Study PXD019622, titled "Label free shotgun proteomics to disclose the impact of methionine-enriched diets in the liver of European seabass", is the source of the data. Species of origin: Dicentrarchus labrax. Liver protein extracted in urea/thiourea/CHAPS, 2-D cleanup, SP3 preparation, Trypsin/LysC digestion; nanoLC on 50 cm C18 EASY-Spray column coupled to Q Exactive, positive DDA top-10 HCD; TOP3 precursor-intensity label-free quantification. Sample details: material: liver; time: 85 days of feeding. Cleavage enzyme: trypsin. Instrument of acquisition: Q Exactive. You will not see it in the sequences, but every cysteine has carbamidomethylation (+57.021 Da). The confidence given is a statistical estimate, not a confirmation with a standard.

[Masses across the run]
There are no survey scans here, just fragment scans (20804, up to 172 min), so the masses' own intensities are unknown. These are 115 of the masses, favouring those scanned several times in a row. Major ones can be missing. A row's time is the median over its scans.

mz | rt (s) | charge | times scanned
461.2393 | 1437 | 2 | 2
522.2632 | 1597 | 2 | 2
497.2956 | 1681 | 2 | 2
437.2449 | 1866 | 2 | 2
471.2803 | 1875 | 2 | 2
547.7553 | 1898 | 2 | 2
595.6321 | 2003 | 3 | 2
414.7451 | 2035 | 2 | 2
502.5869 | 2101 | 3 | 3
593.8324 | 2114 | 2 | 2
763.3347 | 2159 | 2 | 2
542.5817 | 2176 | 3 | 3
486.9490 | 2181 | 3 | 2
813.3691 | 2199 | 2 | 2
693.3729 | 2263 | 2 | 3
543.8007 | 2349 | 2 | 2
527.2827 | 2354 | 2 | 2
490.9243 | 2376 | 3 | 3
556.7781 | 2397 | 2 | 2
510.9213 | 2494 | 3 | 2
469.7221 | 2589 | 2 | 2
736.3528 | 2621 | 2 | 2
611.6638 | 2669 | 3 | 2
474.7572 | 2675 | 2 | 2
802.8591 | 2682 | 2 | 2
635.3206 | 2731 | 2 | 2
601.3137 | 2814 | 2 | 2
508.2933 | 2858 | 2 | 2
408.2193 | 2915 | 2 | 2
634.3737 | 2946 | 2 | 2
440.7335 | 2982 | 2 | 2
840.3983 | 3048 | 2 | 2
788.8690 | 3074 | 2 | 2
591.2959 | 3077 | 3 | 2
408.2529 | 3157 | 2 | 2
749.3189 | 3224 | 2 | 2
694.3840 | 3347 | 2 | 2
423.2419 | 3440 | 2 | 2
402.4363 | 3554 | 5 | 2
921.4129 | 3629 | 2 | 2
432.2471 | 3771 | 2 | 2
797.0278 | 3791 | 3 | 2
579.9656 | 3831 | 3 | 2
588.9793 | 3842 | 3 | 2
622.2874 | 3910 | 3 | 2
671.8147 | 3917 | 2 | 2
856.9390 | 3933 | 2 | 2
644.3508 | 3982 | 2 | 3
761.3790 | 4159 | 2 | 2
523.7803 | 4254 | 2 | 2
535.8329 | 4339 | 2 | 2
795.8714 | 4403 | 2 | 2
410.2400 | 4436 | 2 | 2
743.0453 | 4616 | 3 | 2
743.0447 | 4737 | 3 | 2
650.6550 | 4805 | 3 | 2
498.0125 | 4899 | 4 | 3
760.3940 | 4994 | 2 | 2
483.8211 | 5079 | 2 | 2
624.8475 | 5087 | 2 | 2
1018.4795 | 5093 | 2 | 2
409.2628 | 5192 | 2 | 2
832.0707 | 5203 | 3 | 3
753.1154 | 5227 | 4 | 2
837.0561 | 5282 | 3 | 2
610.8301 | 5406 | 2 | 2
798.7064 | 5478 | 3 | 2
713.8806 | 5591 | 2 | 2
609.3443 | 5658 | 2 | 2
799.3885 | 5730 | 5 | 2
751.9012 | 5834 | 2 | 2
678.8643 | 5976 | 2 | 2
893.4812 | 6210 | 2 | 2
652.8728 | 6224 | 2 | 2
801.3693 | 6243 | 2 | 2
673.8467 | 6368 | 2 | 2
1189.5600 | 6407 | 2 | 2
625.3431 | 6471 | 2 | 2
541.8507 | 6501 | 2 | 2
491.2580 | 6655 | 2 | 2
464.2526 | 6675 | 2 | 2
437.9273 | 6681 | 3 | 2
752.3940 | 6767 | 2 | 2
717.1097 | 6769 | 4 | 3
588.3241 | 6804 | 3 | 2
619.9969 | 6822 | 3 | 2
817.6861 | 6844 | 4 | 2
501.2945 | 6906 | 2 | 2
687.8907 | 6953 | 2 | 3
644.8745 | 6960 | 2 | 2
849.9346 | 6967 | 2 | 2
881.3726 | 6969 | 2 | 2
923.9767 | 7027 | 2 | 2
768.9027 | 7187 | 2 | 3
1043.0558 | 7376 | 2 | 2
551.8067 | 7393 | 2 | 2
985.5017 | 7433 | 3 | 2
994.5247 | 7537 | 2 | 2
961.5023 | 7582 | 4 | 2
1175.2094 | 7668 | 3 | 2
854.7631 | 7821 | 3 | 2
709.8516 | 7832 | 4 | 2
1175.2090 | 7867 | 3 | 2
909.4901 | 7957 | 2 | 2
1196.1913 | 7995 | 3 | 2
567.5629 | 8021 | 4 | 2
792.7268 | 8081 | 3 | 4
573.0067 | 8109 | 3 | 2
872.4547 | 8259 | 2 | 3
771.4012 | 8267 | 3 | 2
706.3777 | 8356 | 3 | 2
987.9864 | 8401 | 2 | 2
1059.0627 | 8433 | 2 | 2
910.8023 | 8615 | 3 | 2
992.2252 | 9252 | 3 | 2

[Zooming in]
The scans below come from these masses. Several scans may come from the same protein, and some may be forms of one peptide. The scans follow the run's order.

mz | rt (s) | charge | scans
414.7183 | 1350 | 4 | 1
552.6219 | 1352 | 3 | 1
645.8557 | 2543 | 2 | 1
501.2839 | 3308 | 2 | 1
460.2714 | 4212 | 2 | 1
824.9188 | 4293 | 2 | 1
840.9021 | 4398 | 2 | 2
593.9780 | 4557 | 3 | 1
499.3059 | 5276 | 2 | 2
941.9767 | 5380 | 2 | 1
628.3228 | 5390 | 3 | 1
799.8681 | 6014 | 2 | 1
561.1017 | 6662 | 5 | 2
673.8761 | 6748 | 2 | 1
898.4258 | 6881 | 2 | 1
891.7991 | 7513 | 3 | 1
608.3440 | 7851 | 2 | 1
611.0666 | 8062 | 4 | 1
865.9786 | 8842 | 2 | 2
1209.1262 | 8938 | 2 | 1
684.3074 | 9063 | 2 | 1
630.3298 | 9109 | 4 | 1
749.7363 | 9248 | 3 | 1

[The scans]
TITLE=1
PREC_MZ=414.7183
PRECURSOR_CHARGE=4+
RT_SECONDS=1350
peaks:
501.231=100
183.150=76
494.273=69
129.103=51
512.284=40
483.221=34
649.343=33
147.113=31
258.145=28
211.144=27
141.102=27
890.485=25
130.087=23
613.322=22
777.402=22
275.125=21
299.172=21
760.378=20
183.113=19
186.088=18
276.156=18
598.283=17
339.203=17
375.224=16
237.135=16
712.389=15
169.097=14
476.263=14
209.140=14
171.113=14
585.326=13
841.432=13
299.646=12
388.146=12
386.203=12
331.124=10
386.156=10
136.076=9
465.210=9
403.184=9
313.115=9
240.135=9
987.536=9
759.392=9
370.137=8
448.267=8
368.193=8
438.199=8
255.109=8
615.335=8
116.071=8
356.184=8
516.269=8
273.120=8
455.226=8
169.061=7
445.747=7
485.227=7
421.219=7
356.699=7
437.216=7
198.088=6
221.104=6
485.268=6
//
ID: LGQSDPAPLQHHVEK, firm
Matched peaks:
147.113: y1
276.156: y2
375.224: y3
512.284: y4
649.343: y5
777.402: y6
890.485: y7
445.747: y7²⁺
987.536: y8
494.273: y8²⁺
171.113: b2
299.172: b3
386.203: b4
501.231: b5
598.283: b6
129.103: y1-H2O
130.087: y1-NH3
258.145: y2-H2O
759.392: y6-H2O
760.378: y6-NH3
485.268: y8-H2O²⁺
368.193: b4-H2O
483.221: b5-H2O
141.102: internal PA-CO
169.097: internal PA
183.150: internal PL-CO
186.088: internal GQ
209.140: internal HV-CO
211.144: internal PL
237.135: internal HV
255.109: internal GQS-H2O
273.120: internal GQS
275.125: internal HH
313.115: internal QSD-H2O
331.124: internal QSD
339.203: internal PLQ
388.146: internal GQSD
403.184: internal QHH
476.263: internal PLQH
516.269: internal LQHH
613.322: internal PLQHH
712.389: internal PLQHHV

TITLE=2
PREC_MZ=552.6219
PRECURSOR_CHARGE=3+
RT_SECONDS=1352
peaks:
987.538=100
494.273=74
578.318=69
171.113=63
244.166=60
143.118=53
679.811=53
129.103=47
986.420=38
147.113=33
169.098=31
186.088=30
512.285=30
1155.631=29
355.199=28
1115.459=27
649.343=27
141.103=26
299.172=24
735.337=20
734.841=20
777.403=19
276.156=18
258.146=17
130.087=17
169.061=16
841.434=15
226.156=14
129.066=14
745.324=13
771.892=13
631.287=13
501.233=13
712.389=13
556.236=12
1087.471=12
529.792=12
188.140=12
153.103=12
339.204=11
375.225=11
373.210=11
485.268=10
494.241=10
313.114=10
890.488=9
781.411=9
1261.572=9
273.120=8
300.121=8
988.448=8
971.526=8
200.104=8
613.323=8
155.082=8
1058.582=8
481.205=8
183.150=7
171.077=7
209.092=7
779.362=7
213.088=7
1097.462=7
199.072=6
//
The same neutral mass as scan 1, in a different charge state and at about the same time. The peaks in common include scan 1's y2, y3, y4, y5, y6, y7, y8 and y8²⁺.
ID: LGQSDPAPLQHHVEK, firm
Matched peaks:
147.113: y1
276.156: y2
375.225: y3
512.285: y4
649.343: y5
777.403: y6
890.488: y7
987.538: y8
494.273: y8²⁺
1058.582: y9
529.792: y9²⁺
1155.631: y10
578.318: y10²⁺
771.892: y14²⁺
171.113: b2
299.172: b3
501.233: b5
129.103: y1-H2O
130.087: y1-NH3
258.146: y2-H2O
485.268: y8-H2O²⁺
153.103: b2-H2O
143.118: a2
141.103: internal PA-CO
169.098: internal PA
186.088: internal GQ
213.088: internal DP
273.120: internal GQS
300.121: internal SDP
339.204: internal PLQ
613.323: internal PLQHH
712.389: internal PLQHHV

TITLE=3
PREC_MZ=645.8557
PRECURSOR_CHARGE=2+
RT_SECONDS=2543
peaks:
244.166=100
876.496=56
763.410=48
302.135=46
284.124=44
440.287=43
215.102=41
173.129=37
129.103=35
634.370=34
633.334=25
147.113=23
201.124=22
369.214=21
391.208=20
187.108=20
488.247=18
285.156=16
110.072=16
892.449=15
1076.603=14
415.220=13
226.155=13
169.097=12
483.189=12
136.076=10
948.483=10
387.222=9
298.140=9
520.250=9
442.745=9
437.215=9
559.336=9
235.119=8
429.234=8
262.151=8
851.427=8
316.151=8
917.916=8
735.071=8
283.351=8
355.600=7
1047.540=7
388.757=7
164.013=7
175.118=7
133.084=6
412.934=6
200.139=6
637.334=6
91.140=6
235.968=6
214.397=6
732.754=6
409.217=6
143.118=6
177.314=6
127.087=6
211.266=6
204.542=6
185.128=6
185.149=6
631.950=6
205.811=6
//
ID: VDSILEGHPVPK, firm
Matched peaks:
147.113: y1
244.166: y2
440.287: y4
634.370: y6
763.410: y7
876.496: y8
1076.603: y10
215.102: b2
302.135: b3
415.220: b4
851.427: b8
948.483: b9
1047.540: b10
129.103: y1-H2O
226.155: y2-H2O
284.124: b3-H2O
187.108: a2
387.222: a4
173.129: internal SI-CO
201.124: internal SI
235.119: internal HP
298.140: internal DSI-H2O
316.151: internal DSI
391.208: internal GHPV
429.234: internal DSIL
437.215: internal LEGH
110.072: H immonium

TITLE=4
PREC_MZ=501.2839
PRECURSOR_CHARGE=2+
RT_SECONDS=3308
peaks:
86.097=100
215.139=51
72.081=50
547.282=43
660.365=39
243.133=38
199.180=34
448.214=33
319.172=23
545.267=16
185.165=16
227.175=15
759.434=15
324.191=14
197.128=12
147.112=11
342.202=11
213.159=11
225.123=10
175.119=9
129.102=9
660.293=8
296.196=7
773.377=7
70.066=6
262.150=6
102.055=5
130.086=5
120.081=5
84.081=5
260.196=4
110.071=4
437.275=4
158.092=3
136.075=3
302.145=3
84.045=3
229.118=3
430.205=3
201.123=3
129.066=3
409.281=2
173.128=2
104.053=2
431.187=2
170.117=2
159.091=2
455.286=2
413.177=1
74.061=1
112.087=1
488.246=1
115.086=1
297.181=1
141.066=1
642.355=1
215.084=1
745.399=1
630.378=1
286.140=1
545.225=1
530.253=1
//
ID: ELVLVEGSR, firm
Matched peaks:
175.119: y1
262.150: y2
319.172: y3
448.214: y4
547.282: y5
660.365: y6
759.434: y7
243.133: b2
342.202: b3
455.286: b4
158.092: y1-NH3
302.145: y3-NH3
430.205: y4-H2O
431.187: y4-NH3
530.253: y5-NH3
642.355: y6-H2O
225.123: b2-H2O
324.191: b3-H2O
437.275: b4-H2O
102.055: a1
215.139: a2
185.165: internal LV-CO
201.123: internal VE-CO
213.159: internal LV
229.118: internal VE
286.140: internal VEG
72.081: V immonium
84.045: E-H2O immonium
86.097: L/I immonium
112.087: R-NH3 immonium

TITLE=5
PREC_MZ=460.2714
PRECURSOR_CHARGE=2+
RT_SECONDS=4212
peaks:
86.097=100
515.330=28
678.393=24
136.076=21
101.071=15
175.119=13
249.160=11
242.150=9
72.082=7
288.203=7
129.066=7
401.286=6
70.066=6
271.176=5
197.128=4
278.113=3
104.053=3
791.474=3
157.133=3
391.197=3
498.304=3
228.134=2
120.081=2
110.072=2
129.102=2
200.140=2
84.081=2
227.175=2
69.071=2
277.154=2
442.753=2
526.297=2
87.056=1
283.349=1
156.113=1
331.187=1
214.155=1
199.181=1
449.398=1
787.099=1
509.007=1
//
ID: GALYNIIR, firm
Matched peaks:
175.119: y1
288.203: y2
401.286: y3
515.330: y4
678.393: y5
791.474: y6
129.066: b2
242.150: b3
271.176: y2-NH3
498.304: y4-NH3
331.187: y5-NH3²⁺
101.071: a2
214.155: a3
199.181: internal II-CO
200.140: internal NI-CO
227.175: internal II
228.134: internal NI
249.160: internal LY-CO
277.154: internal LY
278.113: internal YN
391.197: internal LYN
86.097: L/I immonium
87.056: N immonium
136.076: Y immonium

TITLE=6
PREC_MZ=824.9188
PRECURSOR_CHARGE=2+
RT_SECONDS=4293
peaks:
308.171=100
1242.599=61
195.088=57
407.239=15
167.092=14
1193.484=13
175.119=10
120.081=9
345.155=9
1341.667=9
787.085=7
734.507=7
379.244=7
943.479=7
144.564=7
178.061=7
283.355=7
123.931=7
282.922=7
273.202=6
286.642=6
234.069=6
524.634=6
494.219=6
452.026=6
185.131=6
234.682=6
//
ID: GHLVPSDEITVYYR, good
Matched peaks:
175.119: y1
943.479: y7
1242.599: y10
1341.667: y11
195.088: b2
308.171: b3
407.239: b4
167.092: a2
379.244: a4

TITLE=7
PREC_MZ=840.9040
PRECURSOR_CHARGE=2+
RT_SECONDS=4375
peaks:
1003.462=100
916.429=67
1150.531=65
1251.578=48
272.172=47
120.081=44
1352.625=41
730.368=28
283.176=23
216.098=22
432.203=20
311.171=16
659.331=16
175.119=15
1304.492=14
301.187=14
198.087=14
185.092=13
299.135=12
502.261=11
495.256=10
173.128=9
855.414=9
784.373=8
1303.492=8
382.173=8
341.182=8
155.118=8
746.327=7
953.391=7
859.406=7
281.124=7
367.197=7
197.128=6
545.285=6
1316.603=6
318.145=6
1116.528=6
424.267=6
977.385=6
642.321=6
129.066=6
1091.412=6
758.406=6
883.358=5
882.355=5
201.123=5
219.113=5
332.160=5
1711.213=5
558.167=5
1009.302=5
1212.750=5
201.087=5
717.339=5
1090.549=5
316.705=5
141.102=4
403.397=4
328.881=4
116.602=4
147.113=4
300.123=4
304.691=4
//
ID: AGSITTFSGEANLCPR, firm
Matched peaks:
175.119: y1
272.172: y2
432.203: y3
545.285: y4
659.331: y5
730.368: y6
859.406: y7
916.429: y8
1003.462: y9
1150.531: y10
1251.578: y11
1352.625: y12
129.066: b2
216.098: b3
198.087: b3-H2O
311.171: b4-H2O
173.128: internal SI-CO
201.087: internal EA
201.123: internal SI
120.081: F immonium

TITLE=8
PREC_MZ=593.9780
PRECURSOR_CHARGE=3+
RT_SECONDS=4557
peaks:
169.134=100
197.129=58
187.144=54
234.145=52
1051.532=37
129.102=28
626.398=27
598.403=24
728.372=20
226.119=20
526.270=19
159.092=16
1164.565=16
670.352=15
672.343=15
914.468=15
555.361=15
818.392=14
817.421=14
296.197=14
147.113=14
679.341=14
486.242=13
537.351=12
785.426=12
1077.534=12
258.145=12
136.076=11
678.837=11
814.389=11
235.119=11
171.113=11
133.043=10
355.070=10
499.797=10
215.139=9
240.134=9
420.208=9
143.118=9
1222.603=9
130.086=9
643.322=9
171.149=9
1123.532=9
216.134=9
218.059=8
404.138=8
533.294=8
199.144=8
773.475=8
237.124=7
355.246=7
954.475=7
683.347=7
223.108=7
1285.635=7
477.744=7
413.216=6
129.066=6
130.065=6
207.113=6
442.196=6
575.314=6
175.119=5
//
ID: GAPVVASFPHFHLADSK, firm
Matched peaks:
147.113: y1
234.145: y2
420.208: y4
533.294: y5
670.352: y6
817.421: y7
954.475: y8
477.744: y8²⁺
1051.532: y9
526.270: y9²⁺
1285.635: y11
643.322: y11²⁺
678.837: y12²⁺
728.372: y13²⁺
129.066: b2
226.119: b3
129.102: y1-H2O
130.086: y1-NH3
216.134: y2-H2O
258.145: y5-H2O²⁺
296.197: internal PVV
679.341: y12²⁺ 13C
Likely co-fragmented peptide: RVVISAPSADAPM(+15.99)FVMGVNHEK [z=4] - b3 355.246, y3 413.216, b5 555.361, b6 626.398, y6 683.347, y7 814.389

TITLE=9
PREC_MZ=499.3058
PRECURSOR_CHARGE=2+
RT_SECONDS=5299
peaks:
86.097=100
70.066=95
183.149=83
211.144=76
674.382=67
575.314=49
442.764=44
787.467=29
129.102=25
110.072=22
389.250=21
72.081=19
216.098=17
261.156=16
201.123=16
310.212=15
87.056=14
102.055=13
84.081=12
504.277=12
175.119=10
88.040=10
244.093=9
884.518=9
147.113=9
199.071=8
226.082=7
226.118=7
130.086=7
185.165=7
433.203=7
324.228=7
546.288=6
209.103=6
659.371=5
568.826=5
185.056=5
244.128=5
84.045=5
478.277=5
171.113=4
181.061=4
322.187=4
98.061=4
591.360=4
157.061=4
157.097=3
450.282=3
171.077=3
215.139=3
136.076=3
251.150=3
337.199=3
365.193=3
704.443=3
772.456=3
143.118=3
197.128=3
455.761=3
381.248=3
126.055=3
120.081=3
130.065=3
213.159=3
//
ID: IPLVADLTR, firm
Matched peaks:
175.119: y1
389.250: y3
504.277: y4
575.314: y5
674.382: y6
787.467: y7
884.518: y8
442.764: y8²⁺
211.144: b2
324.228: b3
244.128: y4-NH3²⁺
183.149: a2
143.118: internal VA-CO
171.113: internal VA
185.165: internal LV-CO
197.128: internal LT-H2O
213.159: internal LV
215.139: internal LT
310.212: internal PLV
381.248: internal PLVA
70.066: P immonium
72.081: V immonium
86.097: L/I immonium
88.040: D immonium

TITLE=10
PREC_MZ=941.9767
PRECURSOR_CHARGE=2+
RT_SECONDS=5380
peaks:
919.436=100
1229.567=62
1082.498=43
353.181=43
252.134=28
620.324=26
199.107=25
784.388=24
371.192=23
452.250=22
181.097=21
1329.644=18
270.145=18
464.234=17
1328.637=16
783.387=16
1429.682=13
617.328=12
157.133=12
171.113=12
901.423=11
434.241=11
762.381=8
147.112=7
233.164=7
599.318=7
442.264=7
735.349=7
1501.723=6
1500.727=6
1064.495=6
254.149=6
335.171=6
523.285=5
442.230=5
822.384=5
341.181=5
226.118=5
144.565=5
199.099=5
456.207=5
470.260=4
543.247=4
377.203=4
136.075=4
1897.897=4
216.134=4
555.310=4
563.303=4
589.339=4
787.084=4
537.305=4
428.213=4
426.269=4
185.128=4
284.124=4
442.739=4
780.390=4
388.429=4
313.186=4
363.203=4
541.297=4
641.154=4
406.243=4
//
ID: AIPTATVFYPSDGVSTEK, firm
Matched peaks:
147.112: y1
377.203: y3
464.234: y4
563.303: y5
620.324: y6
735.349: y7
822.384: y8
919.436: y9
1082.498: y10
1229.567: y11
1328.637: y12
1429.682: y13
1500.727: y14
185.128: b2
555.310: b6
901.423: y9-H2O
1064.495: y10-H2O
537.305: b6-H2O
157.133: a2
171.113: internal PT-CO
181.097: internal PT-H2O
199.107: internal PT
252.134: internal PTA-H2O
270.145: internal PTA
371.192: internal PTAT
456.207: internal PSDGV
470.260: internal PTATV
617.328: internal PTATVF
136.075: Y immonium
1329.644: y12 13C
1501.723: y14 13C

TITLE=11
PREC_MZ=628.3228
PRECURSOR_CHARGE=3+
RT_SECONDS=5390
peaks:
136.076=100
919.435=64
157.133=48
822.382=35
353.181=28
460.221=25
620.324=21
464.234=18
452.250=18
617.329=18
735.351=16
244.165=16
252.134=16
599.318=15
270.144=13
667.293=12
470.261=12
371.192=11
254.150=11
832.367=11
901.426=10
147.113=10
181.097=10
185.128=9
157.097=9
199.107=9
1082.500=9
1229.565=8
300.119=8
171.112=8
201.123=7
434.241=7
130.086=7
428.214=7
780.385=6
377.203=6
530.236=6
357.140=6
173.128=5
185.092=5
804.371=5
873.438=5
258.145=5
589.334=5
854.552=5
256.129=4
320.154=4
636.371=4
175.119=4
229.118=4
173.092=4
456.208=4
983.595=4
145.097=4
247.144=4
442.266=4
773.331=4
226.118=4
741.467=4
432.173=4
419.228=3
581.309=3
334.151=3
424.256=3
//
The same neutral mass as scan 10, in a different charge state and at about the same time. Shared peaks include that scan's y3, y4, y6, y7, y8, y9, y10 and y11.
ID: AIPTATVFYPSDGVSTEK, good
Matched peaks:
147.113: y1
377.203: y3
464.234: y4
620.324: y6
735.351: y7
822.382: y8
919.435: y9
460.221: y9²⁺
1082.500: y10
1229.565: y11
185.128: b2
130.086: y1-NH3
258.145: y2-H2O
804.371: y8-H2O
901.426: y9-H2O
636.371: b7-H2O
157.133: a2
145.097: internal TA-CO
157.097: internal GV
171.112: internal PT-CO
173.092: internal TA
173.128: internal TV-CO
181.097: internal PT-H2O
185.092: internal PS
199.107: internal PT
201.123: internal TV
247.144: internal VF
252.134: internal PTA-H2O
270.144: internal PTA
300.119: internal PSD
357.140: internal PSDG
371.192: internal PTAT
419.228: internal ATVF
456.208: internal PSDGV
470.261: internal PTATV
617.329: internal PTATVF
136.076: Y immonium

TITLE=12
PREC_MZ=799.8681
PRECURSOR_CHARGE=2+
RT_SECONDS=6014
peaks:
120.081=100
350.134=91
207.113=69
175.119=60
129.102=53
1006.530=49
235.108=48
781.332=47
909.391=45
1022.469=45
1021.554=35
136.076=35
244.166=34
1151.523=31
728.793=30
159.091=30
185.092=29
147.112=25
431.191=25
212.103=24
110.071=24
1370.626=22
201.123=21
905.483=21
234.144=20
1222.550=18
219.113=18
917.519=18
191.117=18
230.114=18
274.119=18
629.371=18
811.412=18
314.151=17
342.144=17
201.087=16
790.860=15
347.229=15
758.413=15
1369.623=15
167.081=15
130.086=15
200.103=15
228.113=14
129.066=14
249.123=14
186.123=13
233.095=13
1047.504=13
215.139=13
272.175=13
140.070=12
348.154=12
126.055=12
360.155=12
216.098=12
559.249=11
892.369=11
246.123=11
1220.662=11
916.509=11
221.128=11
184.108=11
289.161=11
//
ID: QTFAELQSCLMDR, firm
Matched peaks:
175.119: y1
781.332: y6
909.391: y7
1022.469: y8
1151.523: y9
1222.550: y10
1369.623: y11
230.114: b2
892.369: y7-NH3
212.103: b2-H2O
360.155: b3-NH3
431.191: b4-NH3
559.249: b5-H2O
790.860: p-H2O²⁺
348.154: internal FAE
120.081: F immonium
1370.626: y11 13C

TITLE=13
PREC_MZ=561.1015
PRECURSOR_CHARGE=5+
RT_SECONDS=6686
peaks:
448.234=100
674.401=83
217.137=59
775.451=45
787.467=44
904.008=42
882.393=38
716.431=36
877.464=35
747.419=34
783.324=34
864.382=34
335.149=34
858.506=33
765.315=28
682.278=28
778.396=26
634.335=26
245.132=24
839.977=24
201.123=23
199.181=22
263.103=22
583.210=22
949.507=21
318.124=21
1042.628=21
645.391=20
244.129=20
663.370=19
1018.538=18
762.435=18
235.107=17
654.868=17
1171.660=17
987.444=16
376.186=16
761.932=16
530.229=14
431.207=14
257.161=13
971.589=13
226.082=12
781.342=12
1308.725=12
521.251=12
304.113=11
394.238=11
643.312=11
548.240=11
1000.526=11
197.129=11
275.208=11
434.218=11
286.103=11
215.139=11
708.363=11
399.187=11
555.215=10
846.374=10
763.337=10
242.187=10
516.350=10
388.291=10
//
ID: TNDDHVTVIGAGVTLHEALAAAEQLKK, firm
Matched peaks:
275.208: y2
388.291: y3
516.350: y4
645.391: y5
716.431: y6
787.467: y7
394.238: y7²⁺
858.506: y8
971.589: y9
1042.628: y10
1171.660: y11
1308.725: y12
654.868: y12²⁺
761.932: y14²⁺
839.977: y16²⁺
904.008: y18²⁺
583.210: b5
682.278: b6
783.324: b7
882.393: b8
765.315: b7-H2O
864.382: b8-H2O
555.215: a5
762.435: y14²⁺ 13C

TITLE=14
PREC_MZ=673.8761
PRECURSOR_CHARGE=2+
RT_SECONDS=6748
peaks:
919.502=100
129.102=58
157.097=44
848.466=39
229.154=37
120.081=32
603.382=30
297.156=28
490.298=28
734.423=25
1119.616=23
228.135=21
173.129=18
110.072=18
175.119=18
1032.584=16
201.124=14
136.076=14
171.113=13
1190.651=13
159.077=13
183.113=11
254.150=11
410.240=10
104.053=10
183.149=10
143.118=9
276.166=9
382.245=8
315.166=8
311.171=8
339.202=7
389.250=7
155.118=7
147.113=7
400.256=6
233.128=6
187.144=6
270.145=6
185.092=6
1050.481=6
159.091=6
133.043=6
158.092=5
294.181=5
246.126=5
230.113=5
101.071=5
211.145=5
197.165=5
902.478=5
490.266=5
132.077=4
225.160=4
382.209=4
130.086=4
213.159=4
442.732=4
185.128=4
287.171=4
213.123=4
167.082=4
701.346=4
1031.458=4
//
ID: GVASIANMLTITR, firm
Matched peaks:
175.119: y1
276.166: y2
389.250: y3
490.298: y4
603.382: y5
734.423: y6
848.466: y7
919.502: y8
1032.584: y9
1119.616: y10
1190.651: y11
157.097: b2
228.135: b3
315.166: b4
158.092: y1-NH3
902.478: y8-NH3
297.156: b4-H2O
410.240: b5-H2O
129.102: a2
287.171: a4
143.118: internal VA-CO
159.077: internal AS
171.113: internal VA
173.129: internal SI-CO
183.113: internal SI-H2O
185.128: internal IA
201.124: internal SI
104.053: M immonium

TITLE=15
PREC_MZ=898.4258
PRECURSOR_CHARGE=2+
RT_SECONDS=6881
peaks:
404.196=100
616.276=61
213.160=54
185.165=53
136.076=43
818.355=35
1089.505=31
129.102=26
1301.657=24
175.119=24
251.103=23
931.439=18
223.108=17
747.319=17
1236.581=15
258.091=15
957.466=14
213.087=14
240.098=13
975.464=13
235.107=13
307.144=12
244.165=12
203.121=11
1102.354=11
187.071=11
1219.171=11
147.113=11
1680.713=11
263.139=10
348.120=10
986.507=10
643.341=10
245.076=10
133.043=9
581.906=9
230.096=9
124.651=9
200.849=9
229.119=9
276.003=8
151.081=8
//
ID: IVMSEFGTIAMPDPCK, firm
Matched peaks:
147.113: y1
307.144: y2
404.196: y3
616.276: y5
747.319: y6
818.355: y7
931.439: y8
1089.505: y10
1236.581: y11
213.160: b2
129.102: y1-H2O
185.165: a2
213.087: internal PD
230.096: internal PC-CO
258.091: internal PC
348.120: internal MSE
133.043: C(cam) immonium

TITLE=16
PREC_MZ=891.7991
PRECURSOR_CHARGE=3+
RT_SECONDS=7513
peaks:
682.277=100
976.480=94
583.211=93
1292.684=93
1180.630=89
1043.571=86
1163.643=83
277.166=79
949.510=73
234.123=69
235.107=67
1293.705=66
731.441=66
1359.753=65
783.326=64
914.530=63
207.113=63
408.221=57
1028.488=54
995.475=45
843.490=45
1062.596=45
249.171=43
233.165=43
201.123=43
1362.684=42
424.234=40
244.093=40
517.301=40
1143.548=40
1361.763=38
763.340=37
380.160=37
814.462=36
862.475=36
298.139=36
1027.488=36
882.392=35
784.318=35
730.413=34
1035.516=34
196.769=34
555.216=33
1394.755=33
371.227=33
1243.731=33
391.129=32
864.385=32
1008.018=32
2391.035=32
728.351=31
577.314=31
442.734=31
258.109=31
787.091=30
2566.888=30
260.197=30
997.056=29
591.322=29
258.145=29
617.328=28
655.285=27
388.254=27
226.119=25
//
Compared with scan 13, this peptide measures about 128.10 Da lighter. The peaks in common include that scan's b5, b6, b7 and b8. Moved by the same mass: that scan's y3 to 260.197 (y2 here), y4 to 388.254 (y3 here), y5 to 517.301 (y4 here), y8 to 730.413 (y7 here), y9 to 843.490 (y8 here).
ID: TNDDHVTVIGAGVTLHEALAAAEQLK, firm
Matched peaks:
260.197: y2
388.254: y3
517.301: y4
730.413: y7
843.490: y8
914.530: y9
1043.571: y10
1180.630: y11
1293.705: y12
1394.755: y13
583.211: b5
682.277: b6
783.326: b7
882.392: b8
995.475: b9
1008.018: b20²⁺
371.227: y3-NH3
864.385: b8-H2O
555.216: a5
258.145: internal GVT

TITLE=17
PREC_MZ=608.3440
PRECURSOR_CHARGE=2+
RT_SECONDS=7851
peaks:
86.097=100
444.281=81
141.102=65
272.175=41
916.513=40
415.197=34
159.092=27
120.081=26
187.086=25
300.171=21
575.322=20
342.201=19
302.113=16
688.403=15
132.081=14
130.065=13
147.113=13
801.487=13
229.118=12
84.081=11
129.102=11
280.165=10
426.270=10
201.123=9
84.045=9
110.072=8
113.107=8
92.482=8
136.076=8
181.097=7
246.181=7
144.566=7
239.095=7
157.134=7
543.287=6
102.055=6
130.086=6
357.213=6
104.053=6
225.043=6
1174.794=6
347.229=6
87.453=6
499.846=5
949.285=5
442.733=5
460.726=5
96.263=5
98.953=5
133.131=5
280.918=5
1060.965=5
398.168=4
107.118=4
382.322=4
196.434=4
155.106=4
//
ID: LWDLLMPTVK, firm
Matched peaks:
147.113: y1
246.181: y2
347.229: y3
444.281: y4
575.322: y5
688.403: y6
801.487: y7
916.513: y8
300.171: b2
415.197: b3
129.102: y1-H2O
130.086: y1-NH3
426.270: y4-H2O
543.287: y9-NH3²⁺
272.175: a2
201.123: internal TV
229.118: internal DL
302.113: internal WD
342.201: internal DLL
84.081: K-NH3 immonium
86.097: L/I immonium
104.053: M immonium
159.092: W immonium

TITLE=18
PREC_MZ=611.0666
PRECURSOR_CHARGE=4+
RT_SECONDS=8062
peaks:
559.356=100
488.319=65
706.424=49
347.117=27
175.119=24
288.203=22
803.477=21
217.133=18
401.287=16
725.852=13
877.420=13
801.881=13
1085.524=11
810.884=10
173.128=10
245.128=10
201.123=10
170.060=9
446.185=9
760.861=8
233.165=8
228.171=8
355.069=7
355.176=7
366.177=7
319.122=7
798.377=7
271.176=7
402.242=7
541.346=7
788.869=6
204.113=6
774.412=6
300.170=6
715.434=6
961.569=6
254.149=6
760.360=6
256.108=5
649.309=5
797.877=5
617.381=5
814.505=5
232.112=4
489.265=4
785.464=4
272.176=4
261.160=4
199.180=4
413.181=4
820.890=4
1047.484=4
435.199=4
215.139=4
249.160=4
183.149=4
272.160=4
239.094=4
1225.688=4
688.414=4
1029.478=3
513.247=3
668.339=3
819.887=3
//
ID: WCVKPEWVHLDSTPFASLLR, firm
Matched peaks:
175.119: y1
288.203: y2
401.287: y3
488.319: y4
559.356: y5
706.424: y6
803.477: y7
402.242: y7²⁺
347.117: b2
446.185: b3
1085.524: b8
668.339: b10²⁺
725.852: b11²⁺
513.247: b12³⁺
819.887: b13²⁺
271.176: y2-NH3
541.346: y5-H2O
688.414: y6-H2O
785.464: y7-H2O
760.360: b12-H2O²⁺
810.884: b13-H2O²⁺
319.122: a2
173.128: internal SL-CO
201.123: internal SL
217.133: internal PF-CO
228.171: internal VK
245.128: internal PF
254.149: internal ASL-H2O
272.160: internal ASL
366.177: internal HLD
413.181: internal PEW
649.309: internal PEWVH
760.861: b12-H2O²⁺ 13C

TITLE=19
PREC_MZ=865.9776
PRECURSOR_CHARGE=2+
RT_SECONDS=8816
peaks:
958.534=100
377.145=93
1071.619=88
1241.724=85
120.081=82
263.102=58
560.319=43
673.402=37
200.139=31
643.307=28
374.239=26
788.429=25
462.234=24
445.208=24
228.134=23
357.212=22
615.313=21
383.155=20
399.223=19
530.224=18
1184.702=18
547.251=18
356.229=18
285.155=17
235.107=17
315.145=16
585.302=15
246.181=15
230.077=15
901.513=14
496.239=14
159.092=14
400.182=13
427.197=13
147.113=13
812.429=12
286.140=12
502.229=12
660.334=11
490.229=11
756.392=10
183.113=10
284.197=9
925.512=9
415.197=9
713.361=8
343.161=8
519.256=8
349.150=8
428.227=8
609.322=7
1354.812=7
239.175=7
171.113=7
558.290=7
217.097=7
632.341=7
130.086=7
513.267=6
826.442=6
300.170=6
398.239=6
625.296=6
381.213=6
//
ID: no peptide assigned

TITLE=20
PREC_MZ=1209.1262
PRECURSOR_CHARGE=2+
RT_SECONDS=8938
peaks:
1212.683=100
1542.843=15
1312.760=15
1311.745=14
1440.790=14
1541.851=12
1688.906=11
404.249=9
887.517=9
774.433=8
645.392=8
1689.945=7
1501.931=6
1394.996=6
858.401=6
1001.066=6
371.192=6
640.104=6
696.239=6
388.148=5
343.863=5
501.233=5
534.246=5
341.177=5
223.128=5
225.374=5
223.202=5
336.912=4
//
ID: LDLGSNEFTEVPEVLEQLSGIK, good
Matched peaks:
404.249: y4
645.392: y6
774.433: y7
887.517: y8
1212.683: y11
1311.745: y12
1440.790: y13
1541.851: y14
1688.906: y15
858.401: b8-H2O
371.192: internal LEQ
388.148: internal GSNE
1312.760: y12 13C
1542.843: y14 13C

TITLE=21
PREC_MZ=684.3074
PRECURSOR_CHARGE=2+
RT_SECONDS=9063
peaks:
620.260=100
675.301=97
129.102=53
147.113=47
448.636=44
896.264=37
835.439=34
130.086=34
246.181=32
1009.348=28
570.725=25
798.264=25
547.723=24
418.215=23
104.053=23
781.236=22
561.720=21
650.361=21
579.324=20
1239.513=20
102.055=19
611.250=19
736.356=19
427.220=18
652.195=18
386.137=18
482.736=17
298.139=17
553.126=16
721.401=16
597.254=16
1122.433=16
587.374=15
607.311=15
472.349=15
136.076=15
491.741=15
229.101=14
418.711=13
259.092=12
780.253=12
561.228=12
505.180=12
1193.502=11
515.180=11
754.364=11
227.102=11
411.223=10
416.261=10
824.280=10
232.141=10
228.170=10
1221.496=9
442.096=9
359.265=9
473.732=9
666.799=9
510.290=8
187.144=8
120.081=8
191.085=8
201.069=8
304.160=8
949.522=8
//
ID: no reliable match

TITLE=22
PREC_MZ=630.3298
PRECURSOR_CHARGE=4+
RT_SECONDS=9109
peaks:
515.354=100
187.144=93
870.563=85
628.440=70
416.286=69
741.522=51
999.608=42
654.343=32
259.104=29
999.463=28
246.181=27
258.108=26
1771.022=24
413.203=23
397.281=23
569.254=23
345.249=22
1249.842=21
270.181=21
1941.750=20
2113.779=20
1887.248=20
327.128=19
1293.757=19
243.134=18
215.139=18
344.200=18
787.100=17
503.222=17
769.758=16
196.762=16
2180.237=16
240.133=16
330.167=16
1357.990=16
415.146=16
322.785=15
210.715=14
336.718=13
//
ID: TLQESIESEMSGNLEELLVAVVK, good
Matched peaks:
246.181: y2
345.249: y3
416.286: y4
515.354: y5
628.440: y6
741.522: y7
870.563: y8
999.608: y9
215.139: b2
654.343: b6-H2O
999.463: b9-H2O
187.144: a2
243.134: internal IE
258.108: internal QE
259.104: internal SGN
270.181: internal VAV
330.167: internal ESI
397.281: internal LLVA

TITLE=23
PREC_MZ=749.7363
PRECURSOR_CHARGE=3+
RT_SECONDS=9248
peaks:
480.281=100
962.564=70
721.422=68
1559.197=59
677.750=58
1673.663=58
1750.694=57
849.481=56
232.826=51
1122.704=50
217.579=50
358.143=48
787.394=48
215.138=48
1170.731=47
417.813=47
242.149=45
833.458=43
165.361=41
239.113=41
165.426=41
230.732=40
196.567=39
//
ID: ELLGEMDGIDVLLQQLSVFK, tentative
Matched peaks:
480.281: y4
721.422: y6
849.481: y7
962.564: y8
215.138: a2

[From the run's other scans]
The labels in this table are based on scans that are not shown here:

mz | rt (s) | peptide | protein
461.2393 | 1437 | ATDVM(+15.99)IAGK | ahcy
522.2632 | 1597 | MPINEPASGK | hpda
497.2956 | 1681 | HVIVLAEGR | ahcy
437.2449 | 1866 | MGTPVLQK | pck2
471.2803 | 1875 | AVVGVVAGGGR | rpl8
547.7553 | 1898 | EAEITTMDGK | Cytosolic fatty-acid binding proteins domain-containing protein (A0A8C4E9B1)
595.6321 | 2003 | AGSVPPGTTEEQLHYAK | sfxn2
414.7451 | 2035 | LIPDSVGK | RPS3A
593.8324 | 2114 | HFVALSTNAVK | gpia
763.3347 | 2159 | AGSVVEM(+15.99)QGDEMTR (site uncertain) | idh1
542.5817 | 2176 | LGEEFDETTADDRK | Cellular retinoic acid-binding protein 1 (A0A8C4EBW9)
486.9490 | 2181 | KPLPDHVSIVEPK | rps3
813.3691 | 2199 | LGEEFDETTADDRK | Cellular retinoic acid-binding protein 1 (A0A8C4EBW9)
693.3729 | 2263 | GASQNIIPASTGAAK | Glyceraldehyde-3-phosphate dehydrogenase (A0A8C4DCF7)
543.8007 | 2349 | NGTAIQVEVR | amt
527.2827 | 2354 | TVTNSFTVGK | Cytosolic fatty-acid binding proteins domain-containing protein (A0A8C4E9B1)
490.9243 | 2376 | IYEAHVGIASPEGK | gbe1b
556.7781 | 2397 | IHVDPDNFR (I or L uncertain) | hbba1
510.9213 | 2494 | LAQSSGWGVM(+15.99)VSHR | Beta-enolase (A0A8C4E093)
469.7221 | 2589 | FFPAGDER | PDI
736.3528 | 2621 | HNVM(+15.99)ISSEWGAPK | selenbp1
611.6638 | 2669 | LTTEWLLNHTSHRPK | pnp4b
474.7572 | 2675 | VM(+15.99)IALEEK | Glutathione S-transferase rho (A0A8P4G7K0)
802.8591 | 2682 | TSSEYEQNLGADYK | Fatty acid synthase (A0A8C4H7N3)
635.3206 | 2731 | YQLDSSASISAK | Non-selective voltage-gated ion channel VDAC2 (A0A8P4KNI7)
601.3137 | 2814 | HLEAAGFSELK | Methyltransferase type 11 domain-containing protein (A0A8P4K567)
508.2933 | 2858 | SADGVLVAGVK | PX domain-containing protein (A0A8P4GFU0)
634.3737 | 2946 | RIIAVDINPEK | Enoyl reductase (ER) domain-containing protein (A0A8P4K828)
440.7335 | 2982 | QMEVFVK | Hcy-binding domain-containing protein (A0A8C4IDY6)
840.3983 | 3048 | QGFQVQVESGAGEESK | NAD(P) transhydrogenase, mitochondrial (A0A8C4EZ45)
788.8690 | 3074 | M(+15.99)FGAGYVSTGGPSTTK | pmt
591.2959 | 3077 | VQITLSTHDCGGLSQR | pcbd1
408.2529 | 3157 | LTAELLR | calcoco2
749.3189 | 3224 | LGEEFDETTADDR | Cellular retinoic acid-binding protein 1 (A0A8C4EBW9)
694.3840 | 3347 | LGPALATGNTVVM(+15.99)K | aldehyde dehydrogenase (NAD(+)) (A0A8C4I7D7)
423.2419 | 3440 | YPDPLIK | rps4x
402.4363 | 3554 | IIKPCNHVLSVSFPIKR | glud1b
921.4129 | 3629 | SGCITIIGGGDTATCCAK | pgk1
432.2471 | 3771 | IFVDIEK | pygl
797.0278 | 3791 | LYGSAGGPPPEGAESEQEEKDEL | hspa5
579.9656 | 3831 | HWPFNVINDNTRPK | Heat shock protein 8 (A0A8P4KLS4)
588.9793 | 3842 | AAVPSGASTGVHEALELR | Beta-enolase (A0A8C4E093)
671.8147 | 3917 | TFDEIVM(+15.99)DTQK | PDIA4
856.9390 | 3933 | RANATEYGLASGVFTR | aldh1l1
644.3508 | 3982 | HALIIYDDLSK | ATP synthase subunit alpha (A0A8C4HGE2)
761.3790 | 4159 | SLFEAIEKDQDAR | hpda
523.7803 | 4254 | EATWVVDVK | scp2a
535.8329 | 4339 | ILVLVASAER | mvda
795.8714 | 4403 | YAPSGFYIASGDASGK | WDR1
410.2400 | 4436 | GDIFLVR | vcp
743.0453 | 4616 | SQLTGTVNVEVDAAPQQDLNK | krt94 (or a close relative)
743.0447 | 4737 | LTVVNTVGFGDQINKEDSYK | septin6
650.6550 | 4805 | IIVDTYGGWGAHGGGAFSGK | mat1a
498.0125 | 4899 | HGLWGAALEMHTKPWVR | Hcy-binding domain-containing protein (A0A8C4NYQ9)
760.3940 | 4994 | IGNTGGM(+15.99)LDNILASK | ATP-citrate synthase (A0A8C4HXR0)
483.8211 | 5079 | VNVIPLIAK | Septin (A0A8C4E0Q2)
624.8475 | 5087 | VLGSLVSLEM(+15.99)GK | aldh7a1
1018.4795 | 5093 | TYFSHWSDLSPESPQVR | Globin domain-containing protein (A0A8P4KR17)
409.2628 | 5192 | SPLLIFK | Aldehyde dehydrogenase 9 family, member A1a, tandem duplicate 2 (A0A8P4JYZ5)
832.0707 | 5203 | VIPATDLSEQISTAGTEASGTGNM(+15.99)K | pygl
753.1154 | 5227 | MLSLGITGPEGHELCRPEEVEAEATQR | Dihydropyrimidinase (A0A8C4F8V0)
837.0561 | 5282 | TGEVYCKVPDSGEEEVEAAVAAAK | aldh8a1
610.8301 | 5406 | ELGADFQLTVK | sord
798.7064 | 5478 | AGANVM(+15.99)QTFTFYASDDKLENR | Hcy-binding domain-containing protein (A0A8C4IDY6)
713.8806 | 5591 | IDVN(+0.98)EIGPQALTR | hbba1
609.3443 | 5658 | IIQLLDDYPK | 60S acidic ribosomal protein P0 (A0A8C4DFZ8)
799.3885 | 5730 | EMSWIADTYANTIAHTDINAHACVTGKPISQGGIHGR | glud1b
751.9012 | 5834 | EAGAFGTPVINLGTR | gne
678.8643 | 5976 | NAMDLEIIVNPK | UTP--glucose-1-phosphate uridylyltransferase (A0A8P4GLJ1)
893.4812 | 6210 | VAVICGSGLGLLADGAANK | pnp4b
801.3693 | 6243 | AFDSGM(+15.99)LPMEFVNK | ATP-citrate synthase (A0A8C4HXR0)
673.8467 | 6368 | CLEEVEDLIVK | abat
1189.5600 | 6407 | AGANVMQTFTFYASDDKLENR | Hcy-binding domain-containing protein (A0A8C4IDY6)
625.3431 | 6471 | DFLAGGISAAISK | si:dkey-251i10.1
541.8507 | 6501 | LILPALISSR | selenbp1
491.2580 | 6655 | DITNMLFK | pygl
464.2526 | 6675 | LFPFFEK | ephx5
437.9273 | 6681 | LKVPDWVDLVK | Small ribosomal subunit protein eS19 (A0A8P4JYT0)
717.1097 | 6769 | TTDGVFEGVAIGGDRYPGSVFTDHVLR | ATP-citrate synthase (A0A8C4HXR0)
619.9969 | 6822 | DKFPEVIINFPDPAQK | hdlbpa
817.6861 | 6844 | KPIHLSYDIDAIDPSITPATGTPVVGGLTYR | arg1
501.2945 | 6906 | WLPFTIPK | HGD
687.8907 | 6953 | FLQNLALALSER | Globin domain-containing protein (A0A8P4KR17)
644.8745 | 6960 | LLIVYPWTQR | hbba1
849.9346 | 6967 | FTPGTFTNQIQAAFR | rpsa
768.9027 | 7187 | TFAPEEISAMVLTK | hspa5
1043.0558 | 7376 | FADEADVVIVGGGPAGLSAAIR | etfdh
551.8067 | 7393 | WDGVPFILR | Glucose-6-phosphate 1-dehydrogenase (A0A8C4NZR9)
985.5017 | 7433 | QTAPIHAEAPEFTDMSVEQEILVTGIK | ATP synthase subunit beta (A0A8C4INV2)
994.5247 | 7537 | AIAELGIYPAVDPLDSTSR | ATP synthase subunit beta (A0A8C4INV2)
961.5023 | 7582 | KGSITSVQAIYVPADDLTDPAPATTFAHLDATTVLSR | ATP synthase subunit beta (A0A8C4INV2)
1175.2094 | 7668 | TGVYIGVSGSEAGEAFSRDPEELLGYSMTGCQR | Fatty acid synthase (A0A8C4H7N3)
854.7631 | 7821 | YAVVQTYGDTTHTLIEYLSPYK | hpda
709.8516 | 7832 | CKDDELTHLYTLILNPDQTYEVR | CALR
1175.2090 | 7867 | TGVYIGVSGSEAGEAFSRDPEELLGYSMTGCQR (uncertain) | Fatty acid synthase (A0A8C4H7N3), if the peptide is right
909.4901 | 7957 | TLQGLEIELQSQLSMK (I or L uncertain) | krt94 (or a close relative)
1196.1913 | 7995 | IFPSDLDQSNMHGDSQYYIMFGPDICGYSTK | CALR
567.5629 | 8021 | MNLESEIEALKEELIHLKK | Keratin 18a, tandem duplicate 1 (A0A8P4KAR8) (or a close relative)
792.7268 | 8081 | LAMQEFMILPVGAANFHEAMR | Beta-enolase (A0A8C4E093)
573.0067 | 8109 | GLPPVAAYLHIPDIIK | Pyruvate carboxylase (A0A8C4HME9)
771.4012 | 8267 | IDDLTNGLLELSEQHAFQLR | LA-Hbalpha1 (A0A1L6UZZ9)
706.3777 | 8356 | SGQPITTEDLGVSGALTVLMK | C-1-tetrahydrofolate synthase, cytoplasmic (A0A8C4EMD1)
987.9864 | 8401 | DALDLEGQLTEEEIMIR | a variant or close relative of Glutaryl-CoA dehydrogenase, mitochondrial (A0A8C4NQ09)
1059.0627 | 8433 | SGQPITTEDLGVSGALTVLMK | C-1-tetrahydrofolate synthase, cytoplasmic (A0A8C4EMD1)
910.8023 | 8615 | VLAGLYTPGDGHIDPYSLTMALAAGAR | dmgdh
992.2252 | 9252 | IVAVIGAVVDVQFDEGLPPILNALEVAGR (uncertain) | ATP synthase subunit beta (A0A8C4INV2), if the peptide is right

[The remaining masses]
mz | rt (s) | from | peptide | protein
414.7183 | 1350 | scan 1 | LGQSDPAPLQHHVEK | Transketolase (A0A8C4HAT5)
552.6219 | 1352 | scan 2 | LGQSDPAPLQHHVEK | Transketolase (A0A8C4HAT5)
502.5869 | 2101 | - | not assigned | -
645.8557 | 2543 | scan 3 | VDSILEGHPVPK | Transketolase (A0A8C4HAT5)
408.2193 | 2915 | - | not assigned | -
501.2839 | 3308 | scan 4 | ELVLVEGSR | Lysosome membrane protein 2 (A0A8C4F2D3)
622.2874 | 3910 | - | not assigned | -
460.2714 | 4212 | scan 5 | GALYNIIR | Carotenoid-cleaving dioxygenase, mitochondrial (A0A8C4GE29)
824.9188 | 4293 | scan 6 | GHLVPSDEITVYYR | iars1
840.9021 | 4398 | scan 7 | AGSITTFSGEANLCPR | Cysteine-rich protein 2 (A0A8C4F349)
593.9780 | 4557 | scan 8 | GAPVVASFPHFHLADSK | Lysosome membrane protein 2 (A0A8C4F2D3)
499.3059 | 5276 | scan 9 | IPLVADLTR | Peroxiredoxin-1 (A0A8C4GTT2)
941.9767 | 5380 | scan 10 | AIPTATVFYPSDGVSTEK | Transketolase (A0A8C4HAT5)
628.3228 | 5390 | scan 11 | AIPTATVFYPSDGVSTEK | Transketolase (A0A8C4HAT5)
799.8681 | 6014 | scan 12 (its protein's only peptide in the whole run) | QTFAELQSCLMDR | spats2 (rests on one peptide)
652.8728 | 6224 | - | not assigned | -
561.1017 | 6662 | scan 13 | TNDDHVTVIGAGVTLHEALAAAEQLKK | Transketolase (A0A8C4HAT5)
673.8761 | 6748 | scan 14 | GVASIANMLTITR | Acyl-CoA dehydrogenase family member 11 (A0A8C4HCT3)
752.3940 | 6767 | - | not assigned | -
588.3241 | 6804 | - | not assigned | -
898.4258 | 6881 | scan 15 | IVMSEFGTIAMPDPCK | Carotenoid-cleaving dioxygenase, mitochondrial (A0A8C4GE29)
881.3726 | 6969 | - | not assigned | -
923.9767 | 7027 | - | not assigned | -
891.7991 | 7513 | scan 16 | TNDDHVTVIGAGVTLHEALAAAEQLK | Transketolase (A0A8C4HAT5)
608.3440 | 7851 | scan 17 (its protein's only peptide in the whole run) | LWDLLMPTVK | ELMO/CED-12 domain containing 2 (A0A8P4KJW7) (rests on one peptide)
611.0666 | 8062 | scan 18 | WCVKPEWVHLDSTPFASLLR | g6pc1a.1
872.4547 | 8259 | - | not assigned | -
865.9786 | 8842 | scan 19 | not assigned | -
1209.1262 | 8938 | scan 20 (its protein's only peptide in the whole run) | LDLGSNEFTEVPEVLEQLSGIK | erbin (rests on one peptide)
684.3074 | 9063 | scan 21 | not assigned | -
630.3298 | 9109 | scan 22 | TLQESIESEMSGNLEELLVAVVK | anxa3b
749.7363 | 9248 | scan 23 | ELLGEMDGIDVLLQQLSVFK (uncertain) | Catenin beta like 1 (A0A8C4ISS8), if the peptide is right

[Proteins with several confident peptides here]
- Scans 1, 2, 3, 10, 11, 13 and 16: 5 peptides of Transketolase (A0A8C4HAT5). These scans cover residues 116-127, 200-214, 453-470 and 512-538 of its 639 residues.
- Scans 4 and 8: 2 peptides of Lysosome membrane protein 2 (LOC127370461, A0A8C4F2D3). These scans cover residues 42-50 and 338-354 of its 520 residues.
- Scans 5 and 15: 2 peptides of Carotenoid-cleaving dioxygenase, mitochondrial (A0A8C4GE29). These scans cover residues 148-163 and 250-257 of its 584 residues.